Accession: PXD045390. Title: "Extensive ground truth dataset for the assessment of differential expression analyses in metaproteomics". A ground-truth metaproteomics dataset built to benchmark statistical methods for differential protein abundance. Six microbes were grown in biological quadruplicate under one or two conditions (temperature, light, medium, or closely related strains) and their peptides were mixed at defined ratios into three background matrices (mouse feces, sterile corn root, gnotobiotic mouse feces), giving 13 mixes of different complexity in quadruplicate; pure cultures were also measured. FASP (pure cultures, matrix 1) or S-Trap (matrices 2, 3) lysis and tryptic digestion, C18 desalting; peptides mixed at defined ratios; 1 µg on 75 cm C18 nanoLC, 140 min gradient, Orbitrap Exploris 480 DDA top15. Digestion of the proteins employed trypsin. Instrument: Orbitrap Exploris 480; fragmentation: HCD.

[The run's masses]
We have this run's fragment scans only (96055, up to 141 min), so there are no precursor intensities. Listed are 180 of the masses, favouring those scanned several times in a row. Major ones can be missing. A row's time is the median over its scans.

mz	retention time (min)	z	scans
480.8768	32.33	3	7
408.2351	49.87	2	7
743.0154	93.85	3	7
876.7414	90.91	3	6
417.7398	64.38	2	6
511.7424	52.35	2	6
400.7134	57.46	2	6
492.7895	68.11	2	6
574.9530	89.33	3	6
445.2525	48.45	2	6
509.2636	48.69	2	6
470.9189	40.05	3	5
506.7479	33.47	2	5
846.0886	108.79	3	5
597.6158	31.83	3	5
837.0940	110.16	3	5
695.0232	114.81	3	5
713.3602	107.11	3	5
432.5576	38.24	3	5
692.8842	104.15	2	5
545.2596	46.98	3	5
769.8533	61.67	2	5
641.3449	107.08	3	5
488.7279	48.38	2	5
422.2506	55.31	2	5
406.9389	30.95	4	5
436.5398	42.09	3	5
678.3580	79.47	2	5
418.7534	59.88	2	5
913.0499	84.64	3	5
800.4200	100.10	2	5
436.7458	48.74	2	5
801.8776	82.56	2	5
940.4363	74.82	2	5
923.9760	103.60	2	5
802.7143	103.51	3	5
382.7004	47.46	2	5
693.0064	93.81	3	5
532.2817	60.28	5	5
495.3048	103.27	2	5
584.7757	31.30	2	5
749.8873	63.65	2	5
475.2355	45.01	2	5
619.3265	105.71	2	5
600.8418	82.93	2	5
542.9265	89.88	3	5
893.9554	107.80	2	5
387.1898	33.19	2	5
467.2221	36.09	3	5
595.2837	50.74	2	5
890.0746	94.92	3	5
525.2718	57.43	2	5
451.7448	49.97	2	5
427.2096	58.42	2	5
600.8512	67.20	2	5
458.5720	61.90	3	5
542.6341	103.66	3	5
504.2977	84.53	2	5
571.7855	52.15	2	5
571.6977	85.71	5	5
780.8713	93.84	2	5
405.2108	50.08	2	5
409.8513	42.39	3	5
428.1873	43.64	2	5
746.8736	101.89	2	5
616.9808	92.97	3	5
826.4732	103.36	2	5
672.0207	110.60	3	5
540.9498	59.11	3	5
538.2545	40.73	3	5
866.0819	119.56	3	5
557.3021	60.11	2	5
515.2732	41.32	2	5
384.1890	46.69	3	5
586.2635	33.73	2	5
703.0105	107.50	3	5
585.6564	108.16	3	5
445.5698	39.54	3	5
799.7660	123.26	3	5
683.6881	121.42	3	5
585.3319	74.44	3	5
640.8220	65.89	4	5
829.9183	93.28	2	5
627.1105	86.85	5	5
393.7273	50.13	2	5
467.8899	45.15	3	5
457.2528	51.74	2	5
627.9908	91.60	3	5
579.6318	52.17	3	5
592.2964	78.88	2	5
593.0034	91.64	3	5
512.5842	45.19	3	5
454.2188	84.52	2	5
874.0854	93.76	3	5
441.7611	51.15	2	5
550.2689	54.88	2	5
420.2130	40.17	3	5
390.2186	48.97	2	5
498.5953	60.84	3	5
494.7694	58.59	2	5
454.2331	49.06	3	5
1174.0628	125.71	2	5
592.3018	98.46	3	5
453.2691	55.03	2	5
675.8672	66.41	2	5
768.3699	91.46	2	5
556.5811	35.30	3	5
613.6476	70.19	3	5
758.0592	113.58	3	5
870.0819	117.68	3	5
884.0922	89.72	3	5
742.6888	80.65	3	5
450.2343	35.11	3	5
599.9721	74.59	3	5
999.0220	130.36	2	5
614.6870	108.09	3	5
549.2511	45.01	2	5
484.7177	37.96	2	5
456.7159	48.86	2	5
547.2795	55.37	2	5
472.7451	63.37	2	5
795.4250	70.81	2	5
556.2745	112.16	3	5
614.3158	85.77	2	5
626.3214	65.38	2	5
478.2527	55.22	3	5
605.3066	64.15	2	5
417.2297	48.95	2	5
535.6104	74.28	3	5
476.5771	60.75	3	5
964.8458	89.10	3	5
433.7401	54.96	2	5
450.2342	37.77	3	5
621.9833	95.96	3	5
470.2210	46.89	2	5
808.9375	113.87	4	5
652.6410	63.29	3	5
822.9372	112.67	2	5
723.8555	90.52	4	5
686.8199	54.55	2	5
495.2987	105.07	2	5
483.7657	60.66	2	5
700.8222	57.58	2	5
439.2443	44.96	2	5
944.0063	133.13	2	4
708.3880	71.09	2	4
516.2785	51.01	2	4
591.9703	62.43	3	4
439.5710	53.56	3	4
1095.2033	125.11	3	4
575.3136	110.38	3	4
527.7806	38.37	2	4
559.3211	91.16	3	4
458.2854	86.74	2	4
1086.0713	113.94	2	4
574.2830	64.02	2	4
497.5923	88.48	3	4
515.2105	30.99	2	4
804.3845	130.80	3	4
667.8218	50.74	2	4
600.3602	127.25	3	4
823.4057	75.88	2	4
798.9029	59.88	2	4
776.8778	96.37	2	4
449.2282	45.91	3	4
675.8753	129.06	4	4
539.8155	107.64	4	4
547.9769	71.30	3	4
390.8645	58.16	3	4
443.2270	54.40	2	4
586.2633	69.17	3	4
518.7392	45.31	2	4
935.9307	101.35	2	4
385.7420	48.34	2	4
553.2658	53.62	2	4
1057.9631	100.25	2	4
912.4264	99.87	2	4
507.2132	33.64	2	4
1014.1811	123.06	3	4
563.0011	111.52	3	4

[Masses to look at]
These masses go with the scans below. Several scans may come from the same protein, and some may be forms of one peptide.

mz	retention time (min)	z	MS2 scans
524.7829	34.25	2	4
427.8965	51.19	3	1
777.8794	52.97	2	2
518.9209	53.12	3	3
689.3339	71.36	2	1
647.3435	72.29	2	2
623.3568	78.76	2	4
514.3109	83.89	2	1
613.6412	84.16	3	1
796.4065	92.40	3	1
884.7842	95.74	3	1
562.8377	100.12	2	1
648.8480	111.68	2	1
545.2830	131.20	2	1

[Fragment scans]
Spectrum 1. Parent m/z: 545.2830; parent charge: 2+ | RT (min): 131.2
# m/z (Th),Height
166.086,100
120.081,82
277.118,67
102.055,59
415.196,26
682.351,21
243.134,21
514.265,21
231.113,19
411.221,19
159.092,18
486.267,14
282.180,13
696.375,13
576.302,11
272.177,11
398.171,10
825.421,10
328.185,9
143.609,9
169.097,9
Assignments: 166.086 y1+ +F, 576.302 y5+, 415.196 b3+ +WLD, 514.265 b4+ +V, 682.351 b6+ +PA, 277.118 y2-H2O+, 272.177 a2+, 486.267 a4+, 169.097 internal-PA, 243.134 internal-LE, 282.180 internal-PAL, 328.185 internal-LDV, 411.221 internal-PALE, 102.055 imm(E), 120.081 imm(F), 159.092 imm(W)
Candidate: WLDVPALEF
How sure: 80%

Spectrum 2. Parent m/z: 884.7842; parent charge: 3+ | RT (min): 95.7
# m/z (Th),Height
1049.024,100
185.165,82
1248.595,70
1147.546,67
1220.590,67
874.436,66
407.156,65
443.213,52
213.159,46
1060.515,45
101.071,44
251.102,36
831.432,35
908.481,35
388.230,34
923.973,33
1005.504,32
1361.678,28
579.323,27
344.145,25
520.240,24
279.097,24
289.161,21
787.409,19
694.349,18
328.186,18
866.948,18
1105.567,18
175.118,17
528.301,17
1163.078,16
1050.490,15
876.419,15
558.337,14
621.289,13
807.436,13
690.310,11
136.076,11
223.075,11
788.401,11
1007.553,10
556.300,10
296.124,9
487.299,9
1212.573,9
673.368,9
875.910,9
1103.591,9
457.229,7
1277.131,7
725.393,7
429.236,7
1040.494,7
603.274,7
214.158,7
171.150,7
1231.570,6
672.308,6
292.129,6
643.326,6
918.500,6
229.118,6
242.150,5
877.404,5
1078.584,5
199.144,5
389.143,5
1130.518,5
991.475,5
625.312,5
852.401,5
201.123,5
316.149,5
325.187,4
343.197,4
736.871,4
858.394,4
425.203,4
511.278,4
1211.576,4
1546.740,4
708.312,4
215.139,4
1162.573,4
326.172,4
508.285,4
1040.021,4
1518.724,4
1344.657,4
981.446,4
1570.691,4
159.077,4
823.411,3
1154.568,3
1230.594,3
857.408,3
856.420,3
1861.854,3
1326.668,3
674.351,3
Assignments: 175.118 y1+ +R, 508.285 y4+ +AYV, 579.323 y5+ +A, 694.349 y6+ +D, 807.436 y7+ +I, 908.481 y8+ +T, 1007.553 y9+ +V, 1078.584 y10+ +A, 725.393 y14++, 831.432 y16++ +PD, 866.948 y17++ +A, 923.973 y18++ +N, 1005.504 y19++ +Y, 1049.024 y20++ +S, 1105.567 y21++ +I, 1163.078 y22++ +D, 1220.590 y23++ +D, 1277.131 y24++ +L, 213.159 b2+ +VL, 328.186 b3+ +D, 443.213 b4+ +D, 556.300 b5+ +I, 643.326 b6+ +S, 991.475 b9+ +YNA, 1040.021 y20-H2O++, 1040.494 y20-NH3++, 1154.568 y22-NH3++, 1211.576 y23-H2O++, 425.203 b4-H2O+, 625.312 b6-H2O+, 1230.594 b24-H2O++, 185.165 a2+, 528.301 a5+, 1326.668 precursor++, 159.077 internal-GT, 201.123 internal-IS, 215.139 internal-TI, 229.118 internal-LD, 251.102 internal-SY, 316.149 internal-DIS, 344.145 internal-LDD, 429.236 internal-VTID, 457.229 internal-LDDI, 136.076 imm(Y)
Candidate: VLDDISYNAPDRGGTAVTIDAAYVR
How sure: 99%
Likely co-fragmented peptide: DYQLTSWSNDAVVNR, 2+, precursor 884.41. Ions: 279.097 b2+, 289.161 y2+, 388.230 y3+, 407.156 b3+, 487.299 y4+, 520.240 b4+, 558.337 y5+, 621.289 b5+, 787.409 y7+, 874.436 y8+, 1060.515 y9+, 1147.546 y10+, 1248.595 y11+, 1361.678 y12+

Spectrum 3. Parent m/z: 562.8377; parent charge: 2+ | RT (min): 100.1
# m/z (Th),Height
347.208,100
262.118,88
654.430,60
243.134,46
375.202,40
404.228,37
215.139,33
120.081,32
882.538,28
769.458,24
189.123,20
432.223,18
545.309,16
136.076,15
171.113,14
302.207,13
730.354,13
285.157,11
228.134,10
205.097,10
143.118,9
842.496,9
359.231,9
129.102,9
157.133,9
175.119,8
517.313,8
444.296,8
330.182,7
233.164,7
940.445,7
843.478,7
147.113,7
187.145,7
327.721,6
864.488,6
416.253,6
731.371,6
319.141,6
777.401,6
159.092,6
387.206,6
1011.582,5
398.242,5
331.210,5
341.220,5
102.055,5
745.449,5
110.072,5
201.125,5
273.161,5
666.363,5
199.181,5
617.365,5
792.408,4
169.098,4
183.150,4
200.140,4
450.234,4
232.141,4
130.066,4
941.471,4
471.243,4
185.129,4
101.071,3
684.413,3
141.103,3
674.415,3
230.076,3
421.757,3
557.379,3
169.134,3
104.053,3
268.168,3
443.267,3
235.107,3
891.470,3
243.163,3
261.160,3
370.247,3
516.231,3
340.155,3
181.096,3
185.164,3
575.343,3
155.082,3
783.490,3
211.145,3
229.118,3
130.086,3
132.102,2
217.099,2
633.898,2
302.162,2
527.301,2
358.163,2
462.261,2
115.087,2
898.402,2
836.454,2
Assignments: 175.119 y1+ +R, 232.141 y2+ +G, 331.210 y3+ +V, 444.296 y4+ +I, 557.379 y5+ +I, 654.430 y6+ +P, 327.721 y6++, 769.458 y7+ +D, 882.538 y8+ +I, 1011.582 y9+ +E, 243.134 b2+ +LE, 471.243 b4+ +ID, 215.139 a2+, 358.163 internal-EID, 102.055 imm(E)
Candidate: LEIDPIIVGR
How sure: 99%

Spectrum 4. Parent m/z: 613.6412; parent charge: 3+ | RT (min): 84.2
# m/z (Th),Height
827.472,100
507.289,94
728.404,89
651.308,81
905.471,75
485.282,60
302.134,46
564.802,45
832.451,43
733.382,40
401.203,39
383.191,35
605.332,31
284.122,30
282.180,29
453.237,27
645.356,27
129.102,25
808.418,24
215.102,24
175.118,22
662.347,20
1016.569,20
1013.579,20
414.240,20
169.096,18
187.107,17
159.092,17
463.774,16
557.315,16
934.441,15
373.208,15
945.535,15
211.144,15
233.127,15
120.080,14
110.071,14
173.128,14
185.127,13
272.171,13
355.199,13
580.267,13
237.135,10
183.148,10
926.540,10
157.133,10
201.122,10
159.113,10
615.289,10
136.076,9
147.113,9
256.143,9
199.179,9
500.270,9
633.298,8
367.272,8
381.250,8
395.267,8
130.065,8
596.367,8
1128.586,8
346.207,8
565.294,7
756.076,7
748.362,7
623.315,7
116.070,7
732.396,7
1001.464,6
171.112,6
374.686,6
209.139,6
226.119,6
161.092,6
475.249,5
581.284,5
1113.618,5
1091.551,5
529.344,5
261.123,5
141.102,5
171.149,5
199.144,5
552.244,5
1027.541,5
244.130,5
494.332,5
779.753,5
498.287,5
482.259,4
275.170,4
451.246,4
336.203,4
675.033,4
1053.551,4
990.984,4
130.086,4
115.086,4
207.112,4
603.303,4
Assignments: 147.113 y1+ +K, 275.170 y3+ +GA, 346.207 y4+ +A, 475.249 y5+ +E, 645.356 y7+ +GL, 808.418 y8+ +Y, 905.471 y9+ +P, 453.237 y9++, 1091.551 y10+ +W, 237.135 b2+ +HV, 336.203 b3+ +V, 233.127 b4++ +E, 580.267 b5+ +D, 651.308 b6+ +A, 748.362 b7+ +P, 374.686 b7++, 934.441 b8+ +W, 129.102 y1-H2O+, 130.086 y1-NH3+, 201.122 y2-NH3+, 633.298 b6-H2O+, 209.139 a2+, 623.315 a6+, 284.122 internal-DAP, 110.071 imm(H), 136.076 imm(Y), 159.092 imm(W)
Candidate: HVVEDAPWPYGLEAGAK
How sure: 99%
Likely co-fragmented peptide: LPAIVAGDTTLR, 2+, precursor 613.86. Ions: 175.118 y1+, 211.144 b2+, 282.180 b3+, 395.267 b4+, 494.332 b5+, 662.347 y6+, 733.382 y7+, 832.451 y8+, 945.535 y9+, 1016.569 y10+, 1113.618 y11+

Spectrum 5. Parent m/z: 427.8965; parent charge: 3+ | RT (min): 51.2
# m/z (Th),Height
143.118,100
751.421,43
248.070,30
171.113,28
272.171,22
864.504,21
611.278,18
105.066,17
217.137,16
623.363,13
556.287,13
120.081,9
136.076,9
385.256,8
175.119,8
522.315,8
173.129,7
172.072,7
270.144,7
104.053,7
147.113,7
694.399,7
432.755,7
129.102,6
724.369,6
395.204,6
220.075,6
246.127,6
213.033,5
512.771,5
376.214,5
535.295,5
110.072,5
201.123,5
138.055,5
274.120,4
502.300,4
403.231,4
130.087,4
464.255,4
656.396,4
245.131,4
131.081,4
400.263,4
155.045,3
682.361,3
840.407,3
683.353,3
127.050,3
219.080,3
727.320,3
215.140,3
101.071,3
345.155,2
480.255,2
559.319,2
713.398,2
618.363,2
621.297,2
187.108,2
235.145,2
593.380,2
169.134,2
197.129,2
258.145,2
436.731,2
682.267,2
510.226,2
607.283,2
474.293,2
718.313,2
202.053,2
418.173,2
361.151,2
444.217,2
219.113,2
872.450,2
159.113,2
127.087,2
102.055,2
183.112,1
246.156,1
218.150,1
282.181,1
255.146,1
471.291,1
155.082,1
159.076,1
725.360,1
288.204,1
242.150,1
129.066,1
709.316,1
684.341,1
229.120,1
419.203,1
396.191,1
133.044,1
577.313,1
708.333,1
Assignments: 175.119 y1+ +R, 272.171 y2+ +P, 385.256 y3+ +I, 522.315 y4+ +H, 623.363 y5+ +T, 694.399 y6+ +A, 751.421 y7+ +G, 376.214 y7++, 864.504 y8+ +L, 432.755 y8++, 512.771 y9++ +C(+57.02), 556.287 y10++ +S, 171.113 b2+ +AV, 258.145 b3+ +S, 418.173 b4+ +C(+57.02), 255.146 y2-NH3+, 143.118 a2+, 101.071 internal-GA-CO, 129.066 internal-GA, 159.113 internal-VS-CO, 187.108 internal-VS, 220.075 internal-SC(+57.02)-CO, 242.150 internal-LGA, 246.127 internal-C(+57.02)L-CO, 248.070 internal-SC(+57.02), 274.120 internal-C(+57.02)L, 361.151 internal-SC(+57.02)L, 110.072 imm(H), 133.044 imm(C(cam))
Candidate: AVSC(+57.02)LGATHIPR
How sure: 99%

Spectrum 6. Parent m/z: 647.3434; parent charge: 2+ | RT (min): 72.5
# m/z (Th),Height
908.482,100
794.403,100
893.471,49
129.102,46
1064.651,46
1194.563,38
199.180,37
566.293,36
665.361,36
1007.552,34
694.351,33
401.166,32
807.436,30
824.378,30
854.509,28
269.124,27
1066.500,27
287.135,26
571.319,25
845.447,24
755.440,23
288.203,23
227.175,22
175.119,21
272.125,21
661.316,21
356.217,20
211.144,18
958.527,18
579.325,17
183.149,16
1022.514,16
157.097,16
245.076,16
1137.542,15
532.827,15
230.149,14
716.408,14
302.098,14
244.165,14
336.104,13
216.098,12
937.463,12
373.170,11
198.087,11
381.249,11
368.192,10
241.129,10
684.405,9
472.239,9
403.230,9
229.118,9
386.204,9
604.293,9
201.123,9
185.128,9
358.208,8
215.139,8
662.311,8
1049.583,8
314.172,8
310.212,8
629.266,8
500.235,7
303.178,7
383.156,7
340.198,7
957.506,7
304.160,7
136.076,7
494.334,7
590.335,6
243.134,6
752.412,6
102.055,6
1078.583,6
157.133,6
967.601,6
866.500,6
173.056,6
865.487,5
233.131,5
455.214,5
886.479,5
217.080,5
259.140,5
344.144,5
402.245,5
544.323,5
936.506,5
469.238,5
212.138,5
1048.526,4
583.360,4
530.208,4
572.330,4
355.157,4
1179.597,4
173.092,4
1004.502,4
Relative to scan 2, the neutral mass is about 1358.66 Da lighter. Recurring here: that scan's y1+, y5+, y6+, y7+, y8+, y9+ and y10+.
Assignments: 175.119 y1+ +R, 579.325 y5+, 694.351 y6+ +D, 807.436 y7+ +I, 908.482 y8+ +T, 1007.552 y9+ +V, 1078.583 y10+ +A, 216.098 b3+ +GGT, 287.135 b4+ +A, 386.204 b5+ +V, 198.087 b3-H2O+, 269.124 b4-H2O+, 368.192 b5-H2O+, 469.238 b6-H2O+, 259.140 a4+, 358.208 a5+, 136.076 imm(Y)
Candidate: GGTAVTIDAAYVR
How sure: 99%
Likely co-fragmented peptide: VGDEVEVYVER, 2+, precursor 647.32. Ions: 157.097 b2+, 272.125 b3+, 304.160 y2+, 401.166 b4+, 403.230 y3+, 500.235 b5+, 566.293 y4+, 665.361 y5+, 794.403 y6+, 893.471 y7+, 1022.514 y8+, 1137.542 y9+, 1194.563 y10+

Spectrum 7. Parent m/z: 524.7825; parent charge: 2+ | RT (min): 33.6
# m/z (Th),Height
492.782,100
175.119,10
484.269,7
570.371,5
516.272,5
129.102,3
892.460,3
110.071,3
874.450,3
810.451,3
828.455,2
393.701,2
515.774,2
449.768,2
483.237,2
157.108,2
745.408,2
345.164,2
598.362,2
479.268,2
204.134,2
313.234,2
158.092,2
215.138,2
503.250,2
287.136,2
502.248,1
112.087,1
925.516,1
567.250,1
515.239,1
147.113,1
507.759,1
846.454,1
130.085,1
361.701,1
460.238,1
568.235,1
Assignments: 175.119 y1+ +R, 892.460 y7+, 598.362 b5+, 745.408 b6+ +M(+15.99), 874.450 b7+ +E, 157.108 y1-H2O+, 158.092 y1-NH3+, 287.136 y2-NH3+, 828.455 y7-CH4SO+, 810.451 b7-CH4SO+, 570.371 a5+, 846.454 a7+, 492.782 precursor-CH4SO++, 515.774 precursor-H2O++, 516.272 precursor-NH3++, 112.087 imm(R-NH3)
Candidate: RLQTVM(+15.99)ER
How sure: 99%

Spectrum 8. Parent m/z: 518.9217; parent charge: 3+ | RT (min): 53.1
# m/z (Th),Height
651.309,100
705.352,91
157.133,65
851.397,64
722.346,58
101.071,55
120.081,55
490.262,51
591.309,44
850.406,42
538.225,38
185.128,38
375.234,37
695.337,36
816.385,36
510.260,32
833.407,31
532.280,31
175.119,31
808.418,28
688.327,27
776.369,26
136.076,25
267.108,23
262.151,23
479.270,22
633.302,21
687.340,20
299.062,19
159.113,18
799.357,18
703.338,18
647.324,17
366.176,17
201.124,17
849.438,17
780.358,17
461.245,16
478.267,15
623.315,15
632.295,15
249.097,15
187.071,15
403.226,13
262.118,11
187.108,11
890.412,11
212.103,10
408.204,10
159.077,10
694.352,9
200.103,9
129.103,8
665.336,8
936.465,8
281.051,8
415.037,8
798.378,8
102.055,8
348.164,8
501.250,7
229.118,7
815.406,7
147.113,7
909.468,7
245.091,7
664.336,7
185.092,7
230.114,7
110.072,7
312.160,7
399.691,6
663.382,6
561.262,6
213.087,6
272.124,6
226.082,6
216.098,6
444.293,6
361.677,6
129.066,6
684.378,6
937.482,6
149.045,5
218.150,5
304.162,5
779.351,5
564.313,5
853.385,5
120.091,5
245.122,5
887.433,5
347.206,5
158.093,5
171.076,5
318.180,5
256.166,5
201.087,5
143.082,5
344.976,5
Assignments: 175.119 y1+ +R, 262.151 y2+ +S, 375.234 y3+ +L, 490.262 y4+ +D, 591.309 y5+ +T, 705.352 y6+ +N, 833.407 y7+ +Q, 267.108 b2+ +EH, 366.176 b3+ +V, 212.103 b4++ +G, 538.225 b5+ +D, 651.309 b6+ +L, 722.346 b7+ +A, 361.677 b7++, 850.406 b8+ +Q, 158.093 y1-NH3+, 245.122 y2-NH3+, 687.340 y6-H2O+, 688.327 y6-NH3+, 815.406 y7-H2O+, 816.385 y7-NH3+, 408.204 y7-H2O++, 249.097 b2-H2O+, 348.164 b3-H2O+, 633.302 b6-H2O+, 102.055 a1+, 623.315 a6+, 694.352 a7+, 157.133 internal-LA-CO, 185.128 internal-LA, 200.103 internal-AQ, 201.124 internal-LS, 216.098 internal-NT, 229.118 internal-DL, 272.124 internal-VGD, 101.071 imm(Q), 110.072 imm(H)
Candidate: EHVGDLAQNTDLSR
How sure: 99%

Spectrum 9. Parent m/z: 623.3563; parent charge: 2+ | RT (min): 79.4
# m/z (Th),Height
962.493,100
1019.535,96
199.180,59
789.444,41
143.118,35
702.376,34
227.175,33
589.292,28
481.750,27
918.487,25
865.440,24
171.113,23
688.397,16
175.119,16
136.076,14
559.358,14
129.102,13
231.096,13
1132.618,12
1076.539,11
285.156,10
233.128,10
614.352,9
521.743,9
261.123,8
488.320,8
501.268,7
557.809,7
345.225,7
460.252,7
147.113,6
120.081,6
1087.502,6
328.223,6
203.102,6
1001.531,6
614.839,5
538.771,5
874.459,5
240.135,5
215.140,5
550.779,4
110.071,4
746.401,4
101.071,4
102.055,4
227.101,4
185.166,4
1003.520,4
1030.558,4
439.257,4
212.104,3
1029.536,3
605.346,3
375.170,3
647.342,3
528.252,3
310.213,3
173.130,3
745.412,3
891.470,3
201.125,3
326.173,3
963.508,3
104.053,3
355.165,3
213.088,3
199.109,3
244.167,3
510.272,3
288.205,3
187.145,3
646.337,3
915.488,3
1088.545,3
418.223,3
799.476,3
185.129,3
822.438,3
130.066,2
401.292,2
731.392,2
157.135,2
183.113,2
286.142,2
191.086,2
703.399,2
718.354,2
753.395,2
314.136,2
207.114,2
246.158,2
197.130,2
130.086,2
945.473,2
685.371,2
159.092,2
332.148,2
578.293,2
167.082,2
Assignments: 175.119 y1+ +R, 288.205 y2+ +I, 488.320 y4+ +SL, 559.358 y5+ +A, 688.397 y6+ +E, 789.444 y7+ +T, 918.487 y8+ +E, 1019.535 y9+ +T, 510.272 y9++, 1132.618 y10+ +L, 227.175 b2+ +IL, 328.223 b3+ +T, 1001.531 y9-H2O+, 501.268 y9-H2O++, 557.809 y10-H2O++, 310.213 b3-H2O+, 439.257 b4-H2O+, 199.180 a2+, 614.352 precursor-H2O++, 614.839 precursor-NH3++, 102.055 imm(E)
Candidate: ILTETEASLIR
How sure: 99%
Likely co-fragmented peptide: GLNPYIEDVAR, 2+, precursor 623.82. Ions: 171.113 b2+, 246.158 y2+, 285.156 b3+, 345.225 y3+, 460.252 y4+, 589.292 y5+, 702.376 y6+, 865.440 y7+, 962.493 y8+, 1076.539 y9+

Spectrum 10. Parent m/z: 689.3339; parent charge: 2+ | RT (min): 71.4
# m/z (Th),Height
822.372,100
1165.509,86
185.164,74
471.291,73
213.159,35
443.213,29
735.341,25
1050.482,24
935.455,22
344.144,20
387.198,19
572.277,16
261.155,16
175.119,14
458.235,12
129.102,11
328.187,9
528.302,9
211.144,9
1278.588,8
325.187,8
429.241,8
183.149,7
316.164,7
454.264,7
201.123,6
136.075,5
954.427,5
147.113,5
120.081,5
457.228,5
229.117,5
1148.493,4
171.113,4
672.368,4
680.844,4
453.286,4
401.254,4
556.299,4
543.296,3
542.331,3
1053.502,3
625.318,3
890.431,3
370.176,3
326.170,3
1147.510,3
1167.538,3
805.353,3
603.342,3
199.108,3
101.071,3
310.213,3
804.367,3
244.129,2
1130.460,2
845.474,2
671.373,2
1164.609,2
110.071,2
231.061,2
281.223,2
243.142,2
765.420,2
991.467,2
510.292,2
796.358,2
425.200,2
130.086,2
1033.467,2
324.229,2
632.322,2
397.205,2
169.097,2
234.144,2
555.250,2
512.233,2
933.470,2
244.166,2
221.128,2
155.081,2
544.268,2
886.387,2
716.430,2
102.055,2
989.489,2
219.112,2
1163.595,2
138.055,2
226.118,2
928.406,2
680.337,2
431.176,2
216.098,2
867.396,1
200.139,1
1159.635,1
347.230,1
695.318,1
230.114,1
Against scan 2, this peptide measures about 1274.68 Da lighter. The peaks in common include scan 2's b2+, b3+, b4+, b5+, b9+ and y1+.
Assignments: 175.119 y1+ +R, 387.198 y3+ +PD, 458.235 y4+ +A, 572.277 y5+ +N, 735.341 y6+ +Y, 822.372 y7+ +S, 935.455 y8+ +I, 1050.482 y9+ +D, 1165.509 y10+ +D, 1278.588 y11+ +L, 213.159 b2+ +VL, 328.187 b3+ +D, 443.213 b4+ +D, 556.299 b5+ +I, 991.467 b9+, 555.250 y5-NH3+, 804.367 y7-H2O+, 805.353 y7-NH3+, 1148.493 y10-NH3+, 425.200 b4-H2O+, 625.318 b6-H2O+, 185.164 a2+, 528.302 a5+, 169.097 internal-AP, 201.123 internal-IS, 229.117 internal-LD, 231.061 internal-DD, 344.144 internal-LDD, 431.176 internal-DDIS, 457.228 internal-LDDI, 136.075 imm(Y)
Candidate: VLDDISYNAPDR
How sure: 99%
Likely co-fragmented peptide: QSNGFEIGSQALK, 2+, precursor 689.85. Ions: 147.113 y1+, 216.098 b2+, 603.342 y6+, 716.430 y7+, 845.474 y8+, 1163.595 y11+

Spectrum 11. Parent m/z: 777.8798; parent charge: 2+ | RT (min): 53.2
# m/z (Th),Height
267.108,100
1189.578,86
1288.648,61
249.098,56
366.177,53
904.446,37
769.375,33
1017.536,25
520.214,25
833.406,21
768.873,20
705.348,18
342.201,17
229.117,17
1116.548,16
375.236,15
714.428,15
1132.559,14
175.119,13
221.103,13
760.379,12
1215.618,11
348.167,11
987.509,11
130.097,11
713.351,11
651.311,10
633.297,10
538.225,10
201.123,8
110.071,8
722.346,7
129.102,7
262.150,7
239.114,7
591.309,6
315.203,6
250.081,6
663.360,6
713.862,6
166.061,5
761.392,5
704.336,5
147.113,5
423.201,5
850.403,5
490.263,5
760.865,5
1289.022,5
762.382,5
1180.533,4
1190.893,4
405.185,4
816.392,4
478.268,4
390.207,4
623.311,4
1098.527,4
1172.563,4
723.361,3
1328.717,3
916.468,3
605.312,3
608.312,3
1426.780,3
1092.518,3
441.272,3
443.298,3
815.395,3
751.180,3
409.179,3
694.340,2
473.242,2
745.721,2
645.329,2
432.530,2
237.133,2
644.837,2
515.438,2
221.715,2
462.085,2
Same neutral mass as scan 8, at another charge and at about the same time. Recurring here: that scan's b8+, y1+, y2+, y3+, y4+, y5+, y6+ and y7+.
Assignments: 175.119 y1+ +R, 262.150 y2+ +S, 375.236 y3+ +L, 490.263 y4+ +D, 591.309 y5+ +T, 705.348 y6+ +N, 833.406 y7+ +Q, 904.446 y8+ +A, 1017.536 y9+ +L, 1132.559 y10+ +D, 1189.578 y11+ +G, 1288.648 y12+ +V, 644.837 y12++, 713.351 y13++ +H, 267.108 b2+ +EH, 366.177 b3+ +V, 423.201 b4+ +G, 538.225 b5+ +D, 651.311 b6+ +L, 722.346 b7+ +A, 850.403 b8+ +Q, 1180.533 b11+ +NTD, 473.242 y4-NH3+, 815.395 y7-H2O+, 816.392 y7-NH3+, 1172.563 y11-NH3+, 249.098 b2-H2O+, 348.167 b3-H2O+, 405.185 b4-H2O+, 520.214 b5-H2O+, 633.297 b6-H2O+, 704.336 b7-H2O+, 239.114 a2+, 623.311 a6+, 768.873 precursor-H2O++, 769.375 precursor-NH3++, 201.123 internal-LS, 229.117 internal-DL, 237.133 internal-HV, 110.071 imm(H)
Candidate: EHVGDLAQNTDLSR
How sure: 99%

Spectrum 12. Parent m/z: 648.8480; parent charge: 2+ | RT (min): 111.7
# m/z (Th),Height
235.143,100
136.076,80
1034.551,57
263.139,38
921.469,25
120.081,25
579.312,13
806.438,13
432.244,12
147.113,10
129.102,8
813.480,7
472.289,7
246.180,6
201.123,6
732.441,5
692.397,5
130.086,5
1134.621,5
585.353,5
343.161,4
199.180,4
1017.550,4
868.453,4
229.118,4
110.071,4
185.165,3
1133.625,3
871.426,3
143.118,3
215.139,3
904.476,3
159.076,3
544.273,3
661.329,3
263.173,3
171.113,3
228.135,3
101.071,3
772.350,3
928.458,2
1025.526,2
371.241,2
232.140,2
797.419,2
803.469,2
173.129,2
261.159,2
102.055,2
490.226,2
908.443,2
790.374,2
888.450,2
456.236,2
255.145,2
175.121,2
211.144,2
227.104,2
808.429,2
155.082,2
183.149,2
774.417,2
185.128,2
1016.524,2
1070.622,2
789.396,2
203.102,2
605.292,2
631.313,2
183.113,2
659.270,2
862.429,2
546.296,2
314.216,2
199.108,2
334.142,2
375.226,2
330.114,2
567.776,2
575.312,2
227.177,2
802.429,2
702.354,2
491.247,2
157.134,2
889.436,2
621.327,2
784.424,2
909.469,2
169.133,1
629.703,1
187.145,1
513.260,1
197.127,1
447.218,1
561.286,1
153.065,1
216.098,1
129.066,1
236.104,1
Assignments: 147.113 y1+ +K, 246.180 y2+ +V, 375.226 y3+ +E, 432.244 y4+ +G, 579.312 y5+ +F, 692.397 y6+ +L, 806.438 y7+ +N, 921.469 y8+ +D, 1034.551 y9+ +L, 1133.625 y10+ +V, 263.139 b2+ +YV, 491.247 b4+ +LD, 605.292 b5+ +N, 129.102 y1-H2O+, 130.086 y1-NH3+, 235.143 a2+, 201.123 internal-LD-CO, 228.135 internal-NL, 229.118 internal-LD, 261.159 internal-LF, 334.142 internal-FGE, 343.161 internal-LDN, 490.226 internal-DNLF, 102.055 imm(E), 120.081 imm(F), 136.076 imm(Y), 1134.621 y10+ isotope
Candidate: YVLDNLFGEVK
How sure: 99%

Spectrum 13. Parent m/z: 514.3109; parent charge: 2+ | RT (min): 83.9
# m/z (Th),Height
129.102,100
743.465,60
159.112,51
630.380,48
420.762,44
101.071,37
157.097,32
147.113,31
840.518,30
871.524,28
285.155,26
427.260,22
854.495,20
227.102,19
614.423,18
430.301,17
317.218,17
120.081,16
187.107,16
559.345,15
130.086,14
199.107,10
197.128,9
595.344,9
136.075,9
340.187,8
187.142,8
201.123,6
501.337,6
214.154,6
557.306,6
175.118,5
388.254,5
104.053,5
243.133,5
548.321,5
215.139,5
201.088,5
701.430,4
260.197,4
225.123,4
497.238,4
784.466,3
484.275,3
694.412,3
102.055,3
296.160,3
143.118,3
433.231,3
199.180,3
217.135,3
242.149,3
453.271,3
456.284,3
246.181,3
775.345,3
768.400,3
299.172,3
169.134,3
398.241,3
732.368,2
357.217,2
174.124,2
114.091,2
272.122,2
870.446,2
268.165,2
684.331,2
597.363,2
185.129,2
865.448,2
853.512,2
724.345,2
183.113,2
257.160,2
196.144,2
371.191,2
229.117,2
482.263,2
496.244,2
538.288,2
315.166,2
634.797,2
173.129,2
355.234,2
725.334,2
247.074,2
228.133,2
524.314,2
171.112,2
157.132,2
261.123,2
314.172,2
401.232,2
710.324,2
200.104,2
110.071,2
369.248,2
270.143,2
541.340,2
Assignments: 147.113 y1+ +K, 260.197 y2+ +L, 317.218 y3+ +G, 430.301 y4+ +L, 559.345 y5+ +E, 630.380 y6+ +A, 743.465 y7+ +L, 871.524 y8+ +Q, 157.097 b2+ +GV, 285.155 b3+ +Q, 398.241 b4+ +L, 130.086 y1-NH3+, 853.512 y8-H2O+, 854.495 y8-NH3+, 427.260 y8-H2O++, 129.102 a2+, 257.160 a3+, 143.118 internal-LG-CO, 157.132 internal-LA-CO, 171.112 internal-LG, 185.129 internal-LA, 201.088 internal-AE, 214.154 internal-QL-CO, 215.139 internal-EL-CO, 225.123 internal-EL-H2O, 228.133 internal-VQ, 242.149 internal-QL, 243.133 internal-EL, 296.160 internal-LAE-H2O, 314.172 internal-LAE, 371.191 internal-AELG, 101.071 imm(Q), 102.055 imm(E)
Candidate: GVQLAELGLK
How sure: 99%

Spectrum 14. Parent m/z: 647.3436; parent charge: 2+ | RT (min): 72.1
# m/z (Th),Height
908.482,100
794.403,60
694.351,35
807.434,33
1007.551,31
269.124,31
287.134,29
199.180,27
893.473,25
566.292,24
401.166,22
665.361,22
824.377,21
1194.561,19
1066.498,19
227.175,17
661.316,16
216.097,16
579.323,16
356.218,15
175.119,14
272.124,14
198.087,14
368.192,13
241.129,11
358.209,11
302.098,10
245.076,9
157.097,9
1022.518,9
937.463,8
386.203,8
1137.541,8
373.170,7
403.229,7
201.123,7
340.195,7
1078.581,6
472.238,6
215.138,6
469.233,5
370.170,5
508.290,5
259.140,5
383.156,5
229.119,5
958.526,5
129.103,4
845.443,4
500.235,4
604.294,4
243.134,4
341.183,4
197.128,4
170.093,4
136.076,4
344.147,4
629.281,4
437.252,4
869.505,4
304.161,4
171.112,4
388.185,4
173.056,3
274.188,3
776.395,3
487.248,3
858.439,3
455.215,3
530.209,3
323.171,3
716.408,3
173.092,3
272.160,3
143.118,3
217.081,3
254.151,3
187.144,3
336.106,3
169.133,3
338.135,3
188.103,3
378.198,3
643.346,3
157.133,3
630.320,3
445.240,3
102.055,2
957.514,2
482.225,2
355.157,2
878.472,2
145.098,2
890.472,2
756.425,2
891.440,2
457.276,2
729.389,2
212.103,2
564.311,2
Same precursor as scan 6 and at about the same time. Recurring here: scan 6's b5+, y1+, y5+, y6+, y7+, y8+, y9+ and y10+.
Assignments: 175.119 y1+ +R, 274.188 y2+ +V, 437.252 y3+ +Y, 508.290 y4+ +A, 579.323 y5+ +A, 694.351 y6+ +D, 807.434 y7+ +I, 908.482 y8+ +T, 1007.551 y9+ +V, 1078.581 y10+ +A, 216.097 b3+ +GGT, 287.134 b4+ +A, 386.203 b5+ +V, 487.248 b6+ +T, 890.472 y8-H2O+, 198.087 b3-H2O+, 269.124 b4-H2O+, 368.192 b5-H2O+, 188.103 a3+, 259.140 a4+, 358.209 a5+, 254.151 internal-TAV-H2O, 272.160 internal-TAV, 136.076 imm(Y)
Candidate: GGTAVTIDAAYVR
How sure: 99%
Likely co-fragmented peptide: VGDEVEVYVER, 2+, precursor 647.32. Ions: 157.097 b2+, 272.124 b3+, 304.161 y2+, 401.166 b4+, 403.229 y3+, 500.235 b5+, 566.292 y4+, 629.281 b6+, 665.361 y5+, 794.403 y6+, 893.473 y7+, 1022.518 y8+, 1137.541 y9+, 1194.561 y10+

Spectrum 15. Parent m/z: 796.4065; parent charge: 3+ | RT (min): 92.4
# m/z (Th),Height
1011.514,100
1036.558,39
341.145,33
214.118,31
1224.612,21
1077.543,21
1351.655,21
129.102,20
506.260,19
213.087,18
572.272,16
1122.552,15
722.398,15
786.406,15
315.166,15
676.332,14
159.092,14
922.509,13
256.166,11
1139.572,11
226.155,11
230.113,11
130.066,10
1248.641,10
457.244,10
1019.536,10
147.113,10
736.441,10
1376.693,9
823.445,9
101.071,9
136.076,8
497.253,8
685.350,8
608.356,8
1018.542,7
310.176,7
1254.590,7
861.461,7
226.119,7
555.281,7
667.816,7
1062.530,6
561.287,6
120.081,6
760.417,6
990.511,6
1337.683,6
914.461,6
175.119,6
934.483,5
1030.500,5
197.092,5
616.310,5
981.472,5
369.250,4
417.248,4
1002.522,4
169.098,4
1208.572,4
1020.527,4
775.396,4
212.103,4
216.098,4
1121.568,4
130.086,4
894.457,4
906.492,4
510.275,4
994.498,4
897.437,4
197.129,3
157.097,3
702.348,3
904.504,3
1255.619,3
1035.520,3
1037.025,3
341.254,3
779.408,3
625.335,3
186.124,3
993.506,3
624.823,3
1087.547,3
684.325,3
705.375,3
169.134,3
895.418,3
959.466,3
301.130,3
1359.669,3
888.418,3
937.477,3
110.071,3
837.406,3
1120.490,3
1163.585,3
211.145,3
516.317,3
Assignments: 147.113 y1+ +K, 310.176 y2+ +Y, 457.244 y3+ +F, 572.272 y4+ +D, 685.350 y5+ +I, 786.406 y6+ +T, 914.461 y7+ +Q, 1011.514 y8+ +P, 506.260 y8++, 1139.572 y9+ +Q, 1254.590 y10+ +D, 1351.655 y11+ +P, 676.332 y11++, 1037.025 y17++, 1087.547 y18++ +T, 214.118 b2+ +VN, 315.166 b3+ +T, 736.441 b7+, 922.509 b8+ +W, 1036.558 b9+ +N, 1248.641 b11+ +PD, 624.823 b11++, 1376.693 b12+ +Q, 129.102 y1-H2O+, 130.086 y1-NH3+, 897.437 y7-NH3+, 993.506 y8-H2O+, 994.498 y8-NH3+, 497.253 y8-H2O++, 1121.568 y9-H2O+, 1122.552 y9-NH3+, 561.287 y9-H2O++, 667.816 y11-NH3++, 197.092 b2-NH3+, 904.504 b8-H2O+, 1018.542 b9-H2O+, 1019.536 b9-NH3+, 616.310 b11-NH3++, 1359.669 b12-NH3+, 186.124 a2+, 169.134 internal-PV-CO, 197.129 internal-PV, 212.103 internal-NP, 213.087 internal-PD, 216.098 internal-NT, 226.119 internal-QP, 226.155 internal-PK, 230.113 internal-QT, 301.130 internal-WN, 341.145 internal-PDQ, 555.281 internal-PQTID, 608.356 internal-PKPVW, 702.348 internal-PQTIDF, 722.398 internal-PKPVWN, 101.071 imm(Q), 120.081 imm(F), 136.076 imm(Y), 159.092 imm(W)
Candidate: VNTPKPVWNPDQPQTIDFYK
How sure: 99%

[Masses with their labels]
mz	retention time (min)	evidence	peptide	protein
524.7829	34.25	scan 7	RLQTVM(+15.99)ER	hslU
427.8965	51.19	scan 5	AVSC(+57.02)LGATHIPR	Oxidoreductase (Q1MN75)
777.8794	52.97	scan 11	EHVGDLAQNTDLSR	hslU
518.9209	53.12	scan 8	EHVGDLAQNTDLSR	hslU
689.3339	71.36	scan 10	VLDDISYNAPDR	hslU
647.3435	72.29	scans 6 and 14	GGTAVTIDAAYVR	hslU
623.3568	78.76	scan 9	ILTETEASLIR	hslU
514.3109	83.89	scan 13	GVQLAELGLK	Oxidoreductase (Q1MN75)
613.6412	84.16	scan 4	HVVEDAPWPYGLEAGAK	Oxidoreductase (Q1MN75)
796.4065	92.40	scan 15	VNTPKPVWNPDQPQTIDFYK	Oxidoreductase (Q1MN75)
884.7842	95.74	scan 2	VLDDISYNAPDRGGTAVTIDAAYVR	hslU
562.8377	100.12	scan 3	LEIDPIIVGR	Oxidoreductase (Q1MN75)
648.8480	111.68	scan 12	YVLDNLFGEVK	Oxidoreductase (Q1MN75)
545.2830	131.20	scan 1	WLDVPALEF (uncertain)	Oxidoreductase (Q1MN75), if the peptide is right

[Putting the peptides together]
- Scans 2, 6, 7, 8, 9, 10, 11 and 14: 6 peptides of ATP-dependent protease ATPase subunit HslU (hslU, Q1MNB3, Rhizobium johnstonii). These scans cover residues 335-345 and 386-432 of its 435 residues.
- Scans 3, 4, 5, 12, 13 and 15: 6 peptides of Oxidoreductase (RL0089, Q1MN75, Rhizobium johnstonii). These scans cover residues 42-51, 206-228, 297-316 and 341-367 of its 382 residues. Scan 1 may belong here too.